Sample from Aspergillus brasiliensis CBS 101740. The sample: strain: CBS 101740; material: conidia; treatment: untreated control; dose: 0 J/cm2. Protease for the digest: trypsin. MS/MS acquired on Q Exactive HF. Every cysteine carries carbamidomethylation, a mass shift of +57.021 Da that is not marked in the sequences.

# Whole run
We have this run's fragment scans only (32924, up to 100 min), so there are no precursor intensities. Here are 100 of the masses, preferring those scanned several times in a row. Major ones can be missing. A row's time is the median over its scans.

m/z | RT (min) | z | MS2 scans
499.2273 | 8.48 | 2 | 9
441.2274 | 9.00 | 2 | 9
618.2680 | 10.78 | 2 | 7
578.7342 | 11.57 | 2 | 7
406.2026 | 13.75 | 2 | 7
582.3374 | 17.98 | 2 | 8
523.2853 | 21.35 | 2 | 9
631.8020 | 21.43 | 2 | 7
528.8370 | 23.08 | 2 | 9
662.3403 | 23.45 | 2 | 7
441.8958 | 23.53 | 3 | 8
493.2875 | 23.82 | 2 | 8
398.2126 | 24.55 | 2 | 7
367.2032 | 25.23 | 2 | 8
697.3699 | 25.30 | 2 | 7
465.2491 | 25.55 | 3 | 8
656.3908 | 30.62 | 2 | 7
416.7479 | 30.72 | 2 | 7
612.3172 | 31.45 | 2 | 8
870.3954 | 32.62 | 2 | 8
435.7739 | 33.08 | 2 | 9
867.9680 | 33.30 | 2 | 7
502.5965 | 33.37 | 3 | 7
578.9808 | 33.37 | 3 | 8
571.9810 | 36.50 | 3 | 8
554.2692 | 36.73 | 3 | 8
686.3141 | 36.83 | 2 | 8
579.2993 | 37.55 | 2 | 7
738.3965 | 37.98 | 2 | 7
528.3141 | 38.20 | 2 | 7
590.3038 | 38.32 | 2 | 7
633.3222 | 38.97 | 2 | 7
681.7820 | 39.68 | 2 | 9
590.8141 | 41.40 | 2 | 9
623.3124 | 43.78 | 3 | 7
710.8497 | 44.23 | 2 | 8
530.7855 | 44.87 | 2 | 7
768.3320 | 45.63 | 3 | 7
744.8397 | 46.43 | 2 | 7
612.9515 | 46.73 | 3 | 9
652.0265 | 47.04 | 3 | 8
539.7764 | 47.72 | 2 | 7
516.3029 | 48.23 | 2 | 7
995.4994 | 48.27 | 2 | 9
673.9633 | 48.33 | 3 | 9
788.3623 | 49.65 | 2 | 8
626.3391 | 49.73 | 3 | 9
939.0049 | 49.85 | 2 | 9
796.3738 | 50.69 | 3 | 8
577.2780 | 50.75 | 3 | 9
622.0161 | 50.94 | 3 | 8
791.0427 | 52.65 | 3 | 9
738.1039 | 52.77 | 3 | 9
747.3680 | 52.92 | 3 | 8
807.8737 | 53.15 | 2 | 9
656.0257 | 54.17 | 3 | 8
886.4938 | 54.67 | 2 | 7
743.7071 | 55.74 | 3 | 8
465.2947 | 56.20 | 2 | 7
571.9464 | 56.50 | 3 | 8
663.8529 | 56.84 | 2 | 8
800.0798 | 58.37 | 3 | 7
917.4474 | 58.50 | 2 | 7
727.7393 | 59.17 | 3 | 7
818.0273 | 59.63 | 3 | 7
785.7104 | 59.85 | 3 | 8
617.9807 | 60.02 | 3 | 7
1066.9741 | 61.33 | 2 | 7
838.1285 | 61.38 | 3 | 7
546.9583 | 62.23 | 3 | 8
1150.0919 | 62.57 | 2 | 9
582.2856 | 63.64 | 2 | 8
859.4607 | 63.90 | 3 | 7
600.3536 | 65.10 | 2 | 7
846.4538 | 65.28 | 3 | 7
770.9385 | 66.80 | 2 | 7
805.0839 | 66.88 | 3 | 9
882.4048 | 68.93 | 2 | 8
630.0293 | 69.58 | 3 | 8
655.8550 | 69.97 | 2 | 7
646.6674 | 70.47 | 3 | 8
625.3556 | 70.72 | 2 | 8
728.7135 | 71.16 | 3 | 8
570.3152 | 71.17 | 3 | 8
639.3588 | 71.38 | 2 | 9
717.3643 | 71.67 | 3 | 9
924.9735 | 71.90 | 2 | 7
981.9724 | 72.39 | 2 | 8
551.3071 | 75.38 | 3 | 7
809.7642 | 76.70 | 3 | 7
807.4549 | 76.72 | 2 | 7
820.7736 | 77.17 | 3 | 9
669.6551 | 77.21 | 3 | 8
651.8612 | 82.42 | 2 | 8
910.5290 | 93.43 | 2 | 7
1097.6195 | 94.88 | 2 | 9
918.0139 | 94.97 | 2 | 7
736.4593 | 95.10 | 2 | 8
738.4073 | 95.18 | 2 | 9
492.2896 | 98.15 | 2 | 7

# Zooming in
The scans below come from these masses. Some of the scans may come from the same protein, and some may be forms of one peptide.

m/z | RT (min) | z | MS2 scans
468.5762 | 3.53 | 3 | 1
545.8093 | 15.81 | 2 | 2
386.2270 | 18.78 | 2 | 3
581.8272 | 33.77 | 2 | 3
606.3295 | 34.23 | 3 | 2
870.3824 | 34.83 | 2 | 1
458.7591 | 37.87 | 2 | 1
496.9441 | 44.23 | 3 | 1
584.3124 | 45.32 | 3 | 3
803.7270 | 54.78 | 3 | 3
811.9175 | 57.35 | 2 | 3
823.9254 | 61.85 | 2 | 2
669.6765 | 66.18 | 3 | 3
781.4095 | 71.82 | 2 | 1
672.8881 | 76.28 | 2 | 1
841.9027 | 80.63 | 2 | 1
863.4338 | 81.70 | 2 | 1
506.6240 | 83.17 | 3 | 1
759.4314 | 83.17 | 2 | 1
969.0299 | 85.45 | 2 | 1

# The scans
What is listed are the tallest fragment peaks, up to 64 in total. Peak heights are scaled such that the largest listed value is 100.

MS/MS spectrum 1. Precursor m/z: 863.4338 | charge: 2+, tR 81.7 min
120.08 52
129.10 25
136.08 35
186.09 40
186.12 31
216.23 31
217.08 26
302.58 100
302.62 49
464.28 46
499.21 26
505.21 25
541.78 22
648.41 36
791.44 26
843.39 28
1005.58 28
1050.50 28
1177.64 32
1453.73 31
What each peak is:
immonium F: 120.08
y_1-18: 129.10
b_2: 186.09
y_4: 464.28
y_6: 648.41
y_11: 1177.64
Likeliest peptide: GQSEFTAEEVALGFLK
P(correct): 90%
From: Hydantoinase B/oxoprolinase domain-containing protein (ASPBRDRAFT_173442, A0A1L9UNB9)

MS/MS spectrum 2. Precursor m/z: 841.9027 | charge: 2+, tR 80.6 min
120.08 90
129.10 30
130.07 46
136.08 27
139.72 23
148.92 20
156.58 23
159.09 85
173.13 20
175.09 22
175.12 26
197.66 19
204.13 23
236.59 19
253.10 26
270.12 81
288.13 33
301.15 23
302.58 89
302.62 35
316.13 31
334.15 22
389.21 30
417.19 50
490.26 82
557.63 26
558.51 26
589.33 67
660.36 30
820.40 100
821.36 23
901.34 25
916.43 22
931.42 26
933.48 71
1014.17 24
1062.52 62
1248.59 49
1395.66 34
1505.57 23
What each peak is:
immonium F: 120.08
y_1-18: 129.10
immonium W: 159.09
y_2: 204.13
b_2-18: 270.12
b_2: 288.13
y_3-17: 301.15
internal-WE: 316.13
internal-FW: 334.15
y_4: 389.21
b_3-18: 417.19
y_5: 490.26
y_6: 589.33
y_7: 660.36
y_8: 820.40
y_9: 933.48
y_10: 1062.52
y_11: 1248.59
y_12: 1395.66
Likeliest peptide: WTFWEICAVTANGK
P(correct): 99%
From: Uncharacterized protein (ASPBRDRAFT_123856, A0A1L9UM59)

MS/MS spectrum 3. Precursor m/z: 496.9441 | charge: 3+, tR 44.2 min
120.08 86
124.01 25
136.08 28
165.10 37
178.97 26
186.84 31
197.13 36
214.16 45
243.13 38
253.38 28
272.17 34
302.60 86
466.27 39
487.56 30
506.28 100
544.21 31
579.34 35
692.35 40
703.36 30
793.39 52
What each peak is:
a_2: 214.16
internal-LE: 243.13
y_2: 272.17
b_4-18: 466.27
y_4: 506.28
b_5-18: 579.34
y_6: 692.35
y_7: 793.39
Likeliest peptide: QILELVTGEPHPR
P(correct): 90%
From: Hydantoinase B/oxoprolinase domain-containing protein (ASPBRDRAFT_173442, A0A1L9UNB9)

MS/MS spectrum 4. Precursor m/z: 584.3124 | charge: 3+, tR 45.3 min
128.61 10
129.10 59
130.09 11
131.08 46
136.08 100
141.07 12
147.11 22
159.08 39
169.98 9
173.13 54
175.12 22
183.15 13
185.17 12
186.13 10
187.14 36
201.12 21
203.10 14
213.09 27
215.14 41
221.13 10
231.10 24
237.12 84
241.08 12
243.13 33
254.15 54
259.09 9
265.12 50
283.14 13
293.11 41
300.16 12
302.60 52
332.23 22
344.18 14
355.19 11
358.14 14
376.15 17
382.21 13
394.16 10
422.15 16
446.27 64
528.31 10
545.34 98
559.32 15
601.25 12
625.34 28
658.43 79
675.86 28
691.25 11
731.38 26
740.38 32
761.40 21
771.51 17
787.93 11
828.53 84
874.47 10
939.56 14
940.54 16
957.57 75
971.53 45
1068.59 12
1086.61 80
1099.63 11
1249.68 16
What each peak is:
y_1-18: 129.10
y_1-17: 130.09
a_2: 131.08
immonium Y: 136.08
b_2-18: 141.07
y_1: 147.11
b_2: 159.08
internal-TI-28: 187.14
internal-ET-28: 203.10
internal-ET-18: 213.09
internal-TI: 215.14
internal-ET: 231.10
internal-TY-28: 237.12
internal-EE-18: 241.08
internal-IE: 243.13
b_3-18: 254.15
internal-EE: 259.09
internal-TY: 265.12
internal-YE: 293.11
y_3: 332.23
internal-TIE: 344.18
internal-ETY-18: 376.15
internal-ETY: 394.16
internal-YEE: 422.15
y_4: 446.27
y_5-17: 528.31
y_5: 545.34
y_11(2+): 625.34
y_6: 658.43
y_12(2+): 675.86
y_13-18(2+): 731.38
y_13(2+): 740.38
y_7: 771.51
y_8: 828.53
y_9-18: 939.56
y_9-17: 940.54
y_9: 957.57
y_10-18: 1068.59
y_10: 1086.61
y_11: 1249.68
Likeliest peptide: GTIETYEEGLIVNGKK
P(correct): 99%
From: Glyceraldehyde-3-phosphate dehydrogenase (ASPBRDRAFT_196232, A0A1L9UKG1)

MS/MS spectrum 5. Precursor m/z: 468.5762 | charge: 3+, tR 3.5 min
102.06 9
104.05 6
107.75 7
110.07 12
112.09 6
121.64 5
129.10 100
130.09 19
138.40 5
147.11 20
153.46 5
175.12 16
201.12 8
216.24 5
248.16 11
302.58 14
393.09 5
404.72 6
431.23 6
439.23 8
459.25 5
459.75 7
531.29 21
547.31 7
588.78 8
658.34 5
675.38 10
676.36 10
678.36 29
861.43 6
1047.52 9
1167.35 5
What each peak is:
immonium E: 102.06
immonium R-17: 112.09
y_1-18: 129.10
y_1-17: 130.09
y_1: 147.11
y_8(2+): 431.23
y_11(2+): 588.78
y_6: 675.38
y_8: 861.43
y_10: 1047.52
Likeliest peptide: KVEADGEGDRTVK
P(correct): 90%
From: Histidine kinase/HSP90-like ATPase domain-containing protein (ASPBRDRAFT_131464, A0A1L9UCE4)

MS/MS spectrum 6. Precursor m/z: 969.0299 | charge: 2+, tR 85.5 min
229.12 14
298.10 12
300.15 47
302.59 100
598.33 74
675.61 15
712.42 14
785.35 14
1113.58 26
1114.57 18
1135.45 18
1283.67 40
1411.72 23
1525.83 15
What each peak is:
b_2: 229.12
b_3: 300.15
y_5: 598.33
y_11: 1283.67
y_12: 1411.72
Likeliest peptide: IDALLQAVDTWIPTPQR
P(correct): 90%
From: Elongation factor Tu (ASPBRDRAFT_122169, A0A1L9UQ07)

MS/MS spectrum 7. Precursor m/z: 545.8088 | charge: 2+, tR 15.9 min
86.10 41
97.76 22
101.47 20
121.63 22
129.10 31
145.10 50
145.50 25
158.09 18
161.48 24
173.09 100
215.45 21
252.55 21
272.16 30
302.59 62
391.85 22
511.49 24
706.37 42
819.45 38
What each peak is:
immonium L/I: 86.10
y_1-18: 129.10
a_2: 145.10
b_2: 173.09
b_3: 272.16
y_7: 706.37
y_8: 819.45
Likeliest peptide: TAVLSTTAQAK
P(correct): 90%
From: 26S proteasome regulatory subunit RPN2 (ASPBRDRAFT_605661, A0A1L9UHK3)

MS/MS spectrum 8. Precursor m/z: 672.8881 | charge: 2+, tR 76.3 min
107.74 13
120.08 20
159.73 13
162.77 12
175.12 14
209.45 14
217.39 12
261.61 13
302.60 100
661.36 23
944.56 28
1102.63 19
What each peak is:
immonium F: 120.08
y_1: 175.12
y_5: 661.36
y_8: 944.56
y_10: 1102.63
Likeliest peptide: AAVSAGIIPFLER selected as M+1
P(correct): 90%
From: Protein HIR (ASPBRDRAFT_29139, A0A1L9UQS8)

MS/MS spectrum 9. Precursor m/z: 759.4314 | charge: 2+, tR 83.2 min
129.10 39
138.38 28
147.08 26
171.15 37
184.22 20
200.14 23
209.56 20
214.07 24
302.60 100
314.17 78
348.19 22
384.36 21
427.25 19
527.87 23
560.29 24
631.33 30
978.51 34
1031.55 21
What each peak is:
y_1: 147.08
a_2: 171.15
internal-AK: 200.14
b_3: 314.17
internal-IAY: 348.19
b_4: 427.25
y_5: 560.29
y_6: 631.33
y_9: 978.51
Likeliest peptide: VVDLIAYIAKVDAQ
P(correct): 90%
From: Glyceraldehyde-3-phosphate dehydrogenase (ASPBRDRAFT_196232, A0A1L9UKG1)

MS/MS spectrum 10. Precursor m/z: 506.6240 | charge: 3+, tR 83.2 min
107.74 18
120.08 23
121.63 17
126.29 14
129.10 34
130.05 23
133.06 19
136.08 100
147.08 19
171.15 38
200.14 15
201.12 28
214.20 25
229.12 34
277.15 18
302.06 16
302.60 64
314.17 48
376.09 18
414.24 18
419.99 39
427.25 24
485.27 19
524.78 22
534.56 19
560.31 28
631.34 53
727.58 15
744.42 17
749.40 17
The same neutral mass as scan 9, at another charge and at about the same time. Recurring here: scan 9's b_3, b_4, y_1, y_5 and y_6.
What each peak is:
y_1-17: 130.05
immonium Y: 136.08
y_1: 147.08
a_2: 171.15
internal-AK: 200.14
internal-DL-28: 201.12
internal-DL: 229.12
internal-YI: 277.15
b_3: 314.17
internal-AKVD: 414.24
b_4: 427.25
y_5: 560.31
y_6: 631.34
y_7: 744.42
Likeliest peptide: VVDLIAYIAKVDAQ
P(correct): 90%
From: Glyceraldehyde-3-phosphate dehydrogenase (ASPBRDRAFT_196232, A0A1L9UKG1)

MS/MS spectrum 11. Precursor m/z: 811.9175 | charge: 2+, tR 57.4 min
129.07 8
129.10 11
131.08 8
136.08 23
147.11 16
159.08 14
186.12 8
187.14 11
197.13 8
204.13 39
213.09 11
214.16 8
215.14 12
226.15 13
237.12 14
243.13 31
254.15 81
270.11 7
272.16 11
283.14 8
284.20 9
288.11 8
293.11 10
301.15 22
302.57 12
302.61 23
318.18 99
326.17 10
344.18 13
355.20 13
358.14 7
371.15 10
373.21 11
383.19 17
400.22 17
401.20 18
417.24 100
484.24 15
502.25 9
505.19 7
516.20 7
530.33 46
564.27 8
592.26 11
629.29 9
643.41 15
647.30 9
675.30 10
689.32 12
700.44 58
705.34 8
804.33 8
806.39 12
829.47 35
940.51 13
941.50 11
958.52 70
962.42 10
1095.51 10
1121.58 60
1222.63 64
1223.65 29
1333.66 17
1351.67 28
Against scan 4, this peptide measures about 128.09 Da lighter. Shared peaks include scan 4's b_2 and y_1. Moved by the same mass: that scan's y_3 to 204.13 (y_2 here), y_4 to 318.18 (y_3 here), y_5 to 417.24 (y_4 here), y_6 to 530.33 (y_5 here), y_7 to 643.41 (y_6 here).
What each peak is:
y_1-18: 129.10
a_2: 131.08
immonium Y: 136.08
y_1: 147.11
b_2: 159.08
y_2-18: 186.12
internal-TI-28: 187.14
internal-TI-18: 197.13
y_2: 204.13
internal-TI: 215.14
internal-IE: 243.13
b_3-18: 254.15
b_3: 272.16
internal-GLI: 284.20
internal-YE: 293.11
y_3-17: 301.15
y_3: 318.18
internal-TIE-18: 326.17
internal-TIE: 344.18
a_4: 373.21
b_4-18: 383.19
y_4-17: 400.22
b_4: 401.20
y_4: 417.24
b_5-18: 484.24
b_5: 502.25
y_5: 530.33
y_6: 643.41
b_6-18: 647.30
y_7: 700.44
y_8: 829.47
y_9-18: 940.51
y_9-17: 941.50
y_9: 958.52
b_9-18: 962.42
y_10: 1121.58
y_11: 1222.63
y_12-18: 1333.66
y_12: 1351.67
Likeliest peptide: GTIETYEEGLIVNGK
P(correct): 99%
From: Glyceraldehyde-3-phosphate dehydrogenase (ASPBRDRAFT_196232, A0A1L9UKG1)

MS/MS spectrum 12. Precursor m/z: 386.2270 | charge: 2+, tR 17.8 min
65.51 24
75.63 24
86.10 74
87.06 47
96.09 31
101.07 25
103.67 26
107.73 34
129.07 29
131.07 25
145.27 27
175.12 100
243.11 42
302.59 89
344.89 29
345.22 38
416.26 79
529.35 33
What each peak is:
immonium L/I: 86.10
immonium N: 87.06
a_2: 101.07
b_2: 129.07
y_1: 175.12
b_3: 243.11
y_3: 345.22
y_4: 416.26
y_5: 529.35
Likeliest peptide: AGNLAGIR
P(correct): 99%
From: Phosphotransferase (ASPBRDRAFT_37727, A0A1L9UUM8)

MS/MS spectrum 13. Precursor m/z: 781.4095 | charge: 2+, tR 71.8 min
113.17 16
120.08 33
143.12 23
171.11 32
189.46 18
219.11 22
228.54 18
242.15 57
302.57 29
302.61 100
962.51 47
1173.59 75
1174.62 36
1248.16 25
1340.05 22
What each peak is:
immonium F: 120.08
a_2: 143.12
b_2: 171.11
internal-AF: 219.11
b_3: 242.15
y_9: 962.51
y_11: 1173.59
Likeliest peptide: AVAFPNPNAIFSASR
P(correct): 90%
From: PUL domain-containing protein (ASPBRDRAFT_134434, A0A1L9U8E3)

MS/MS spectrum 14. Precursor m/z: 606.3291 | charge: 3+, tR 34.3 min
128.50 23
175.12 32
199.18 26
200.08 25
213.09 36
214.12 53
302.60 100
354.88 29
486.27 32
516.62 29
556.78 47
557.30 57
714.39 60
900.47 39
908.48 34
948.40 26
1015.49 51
What each peak is: no ion series assigned
Likeliest peptide: unknown

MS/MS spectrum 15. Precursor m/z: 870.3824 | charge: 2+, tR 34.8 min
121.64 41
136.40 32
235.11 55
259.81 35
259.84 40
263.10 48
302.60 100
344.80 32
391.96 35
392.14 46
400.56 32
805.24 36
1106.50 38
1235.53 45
What each peak is:
a_2: 235.11
b_2: 263.10
b_3: 392.14
y_9: 1106.50
y_10: 1235.53
Likeliest peptide: DFELEESEEEKAER
P(correct): 90%
From: Histidine kinase/HSP90-like ATPase domain-containing protein (ASPBRDRAFT_131464, A0A1L9UCE4)

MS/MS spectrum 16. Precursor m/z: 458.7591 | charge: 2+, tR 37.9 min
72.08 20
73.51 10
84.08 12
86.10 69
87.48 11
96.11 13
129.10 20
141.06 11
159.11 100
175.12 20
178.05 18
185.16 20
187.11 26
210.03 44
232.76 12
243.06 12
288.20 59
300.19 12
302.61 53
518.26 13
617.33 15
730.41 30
What each peak is:
immonium V: 72.08
immonium L/I: 86.10
a_2: 159.11
y_1: 175.12
b_2: 187.11
y_2: 288.20
b_3: 300.19
y_4: 518.26
y_5: 617.33
y_6: 730.41
Likeliest peptide: SVLVDDIR
P(correct): 99%
From: Hydantoinase B/oxoprolinase domain-containing protein (ASPBRDRAFT_173442, A0A1L9UNB9)

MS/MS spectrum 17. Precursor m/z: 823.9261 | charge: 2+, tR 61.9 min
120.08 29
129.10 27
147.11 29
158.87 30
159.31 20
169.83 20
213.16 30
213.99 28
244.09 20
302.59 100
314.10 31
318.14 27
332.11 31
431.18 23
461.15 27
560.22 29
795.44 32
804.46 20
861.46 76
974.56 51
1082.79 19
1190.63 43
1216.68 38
What each peak is:
y_1-18: 129.10
y_1: 147.11
internal-VI: 213.16
internal-NE: 244.09
b_3-18: 314.10
b_3: 332.11
b_4: 431.18
b_5: 560.22
y_7: 804.46
y_8: 861.46
y_9: 974.56
y_11: 1216.68
Likeliest peptide: DSEVEIIGTTNEVIK
P(correct): 99%
From: Elongation factor Tu (ASPBRDRAFT_122169, A0A1L9UQ07)

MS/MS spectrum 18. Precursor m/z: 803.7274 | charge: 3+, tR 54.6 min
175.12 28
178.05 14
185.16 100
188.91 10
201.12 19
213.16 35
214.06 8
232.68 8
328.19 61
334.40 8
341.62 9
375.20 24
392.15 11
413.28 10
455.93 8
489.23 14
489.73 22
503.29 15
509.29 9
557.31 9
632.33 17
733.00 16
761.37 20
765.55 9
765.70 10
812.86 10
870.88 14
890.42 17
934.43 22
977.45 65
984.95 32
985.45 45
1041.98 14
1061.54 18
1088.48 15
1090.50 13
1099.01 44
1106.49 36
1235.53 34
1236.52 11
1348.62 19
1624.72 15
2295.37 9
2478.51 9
Against scan 15, the neutral mass is about 669.41 Da heavier. Recurring here: that scan's y_9 and y_10. Moved by the same mass: that scan's b_3 to 1061.54 (b_9 here).
What each peak is:
y_1: 175.12
a_2: 185.16
b_2: 213.16
b_3: 328.19
y_3: 375.20
internal-DFE: 392.15
y_8(2+): 489.23
y_4: 503.29
y_5: 632.33
y_6: 761.37
y_13(2+): 812.86
y_7: 890.42
y_15(2+): 934.43
y_8: 977.45
y_16(2+): 984.95
y_16(2+) 13C: 985.45
b_9: 1061.54
y_9-18: 1088.48
y_18-17(2+): 1090.50
y_18(2+): 1099.01
y_9: 1106.49
y_10: 1235.53
y_11: 1348.62
y_13: 1624.72
Likeliest peptide: LVDITKDFELEESEEEKAER
P(correct): 99%
From: Histidine kinase/HSP90-like ATPase domain-containing protein (ASPBRDRAFT_131464, A0A1L9UCE4)

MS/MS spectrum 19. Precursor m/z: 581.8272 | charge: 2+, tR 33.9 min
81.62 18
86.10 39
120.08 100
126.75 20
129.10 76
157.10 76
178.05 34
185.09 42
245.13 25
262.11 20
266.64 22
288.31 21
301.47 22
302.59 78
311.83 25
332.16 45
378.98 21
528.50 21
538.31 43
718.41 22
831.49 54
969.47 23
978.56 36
What each peak is:
immonium L/I: 86.10
immonium F: 120.08
y_1-18: 129.10
a_2: 157.10
b_2: 185.09
internal-PF: 245.13
b_3: 332.16
y_9(2+): 538.31
y_6: 718.41
y_7: 831.49
y_8: 978.56
Likeliest peptide: SPFLDSLKQK
P(correct): 90%
From: Histidine kinase/HSP90-like ATPase domain-containing protein (ASPBRDRAFT_131464, A0A1L9UCE4)

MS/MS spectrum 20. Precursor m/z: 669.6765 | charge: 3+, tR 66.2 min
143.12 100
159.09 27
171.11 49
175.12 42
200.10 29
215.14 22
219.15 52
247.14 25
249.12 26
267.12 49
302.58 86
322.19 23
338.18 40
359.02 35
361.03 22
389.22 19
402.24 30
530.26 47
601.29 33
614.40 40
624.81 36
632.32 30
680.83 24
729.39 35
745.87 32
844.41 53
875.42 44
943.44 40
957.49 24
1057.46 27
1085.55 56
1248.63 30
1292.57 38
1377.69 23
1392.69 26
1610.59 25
What each peak is:
a_2: 143.12
b_2: 171.11
y_1: 175.12
internal-AQ: 200.10
internal-QFL: 389.22
y_4: 530.26
y_5: 601.29
y_11(2+): 624.81
y_12-17(2+): 680.83
y_6: 729.39
y_13(2+): 745.87
y_7: 844.41
y_8: 957.49
y_10: 1085.55
y_11: 1248.63
y_12: 1377.69
Likeliest peptide: GLAQFLEYGAIDKAPEER
P(correct): 99%
From: Elongation factor Tu (ASPBRDRAFT_122169, A0A1L9UQ07)

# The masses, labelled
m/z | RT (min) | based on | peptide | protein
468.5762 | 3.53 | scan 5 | KVEADGEGDRTVK | Histidine kinase/HSP90-like ATPase domain-containing protein (A0A1L9UCE4)
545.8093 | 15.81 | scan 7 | TAVLSTTAQAK | 26S proteasome regulatory subunit RPN2 (A0A1L9UHK3)
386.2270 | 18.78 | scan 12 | AGNLAGIR | Phosphotransferase (A0A1L9UUM8)
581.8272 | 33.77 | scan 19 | SPFLDSLKQK | Histidine kinase/HSP90-like ATPase domain-containing protein (A0A1L9UCE4)
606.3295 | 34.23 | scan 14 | not assigned | -
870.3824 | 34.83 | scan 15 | DFELEESEEEKAER | Histidine kinase/HSP90-like ATPase domain-containing protein (A0A1L9UCE4)
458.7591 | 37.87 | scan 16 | SVLVDDIR | Hydantoinase B/oxoprolinase domain-containing protein (A0A1L9UNB9)
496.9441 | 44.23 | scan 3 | QILELVTGEPHPR | Hydantoinase B/oxoprolinase domain-containing protein (A0A1L9UNB9)
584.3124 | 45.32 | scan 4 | GTIETYEEGLIVNGKK | Glyceraldehyde-3-phosphate dehydrogenase (A0A1L9UKG1)
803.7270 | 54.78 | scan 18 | LVDITKDFELEESEEEKAER | Histidine kinase/HSP90-like ATPase domain-containing protein (A0A1L9UCE4)
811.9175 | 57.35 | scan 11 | GTIETYEEGLIVNGK | Glyceraldehyde-3-phosphate dehydrogenase (A0A1L9UKG1)
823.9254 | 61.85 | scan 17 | DSEVEIIGTTNEVIK | Elongation factor Tu (A0A1L9UQ07)
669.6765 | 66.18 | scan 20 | GLAQFLEYGAIDKAPEER | Elongation factor Tu (A0A1L9UQ07)
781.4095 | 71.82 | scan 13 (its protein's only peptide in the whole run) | AVAFPNPNAIFSASR | PUL domain-containing protein (A0A1L9U8E3) (rests on one peptide)
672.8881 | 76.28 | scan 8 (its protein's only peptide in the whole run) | AAVSAGIIPFLER selected as M+1 | Protein HIR (A0A1L9UQS8) (rests on one peptide)
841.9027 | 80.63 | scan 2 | WTFWEICAVTANGK | Uncharacterized protein (A0A1L9UM59)
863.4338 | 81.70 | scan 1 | GQSEFTAEEVALGFLK | Hydantoinase B/oxoprolinase domain-containing protein (A0A1L9UNB9)
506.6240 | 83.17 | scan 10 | VVDLIAYIAKVDAQ | Glyceraldehyde-3-phosphate dehydrogenase (A0A1L9UKG1)
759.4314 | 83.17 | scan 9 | VVDLIAYIAKVDAQ | Glyceraldehyde-3-phosphate dehydrogenase (A0A1L9UKG1)
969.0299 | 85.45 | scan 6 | IDALLQAVDTWIPTPQR | Elongation factor Tu (A0A1L9UQ07)

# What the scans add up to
- Scans 1, 3 and 16: 3 peptides of Hydantoinase B/oxoprolinase domain-containing protein (ASPBRDRAFT_173442, A0A1L9UNB9). These scans cover residues 52-64, 448-463 and 622-629 of its 1279 residues.
- Scans 4, 9, 10 and 11: 3 peptides of Glyceraldehyde-3-phosphate dehydrogenase (ASPBRDRAFT_196232, A0A1L9UKG1). These scans cover residues 57-72 and 323-336 of its 336 residues.
- Scans 5, 15, 18 and 19: 4 peptides of Histidine kinase/HSP90-like ATPase domain-containing protein (ASPBRDRAFT_131464, A0A1L9UCE4). These scans cover residues 479-488, 515-534 and 622-634 of its 702 residues.
- Scans 6, 17 and 20: 3 peptides of Elongation factor Tu (ASPBRDRAFT_122169, A0A1L9UQ07). These scans cover residues 80-97, 231-247 and 282-296 of its 439 residues.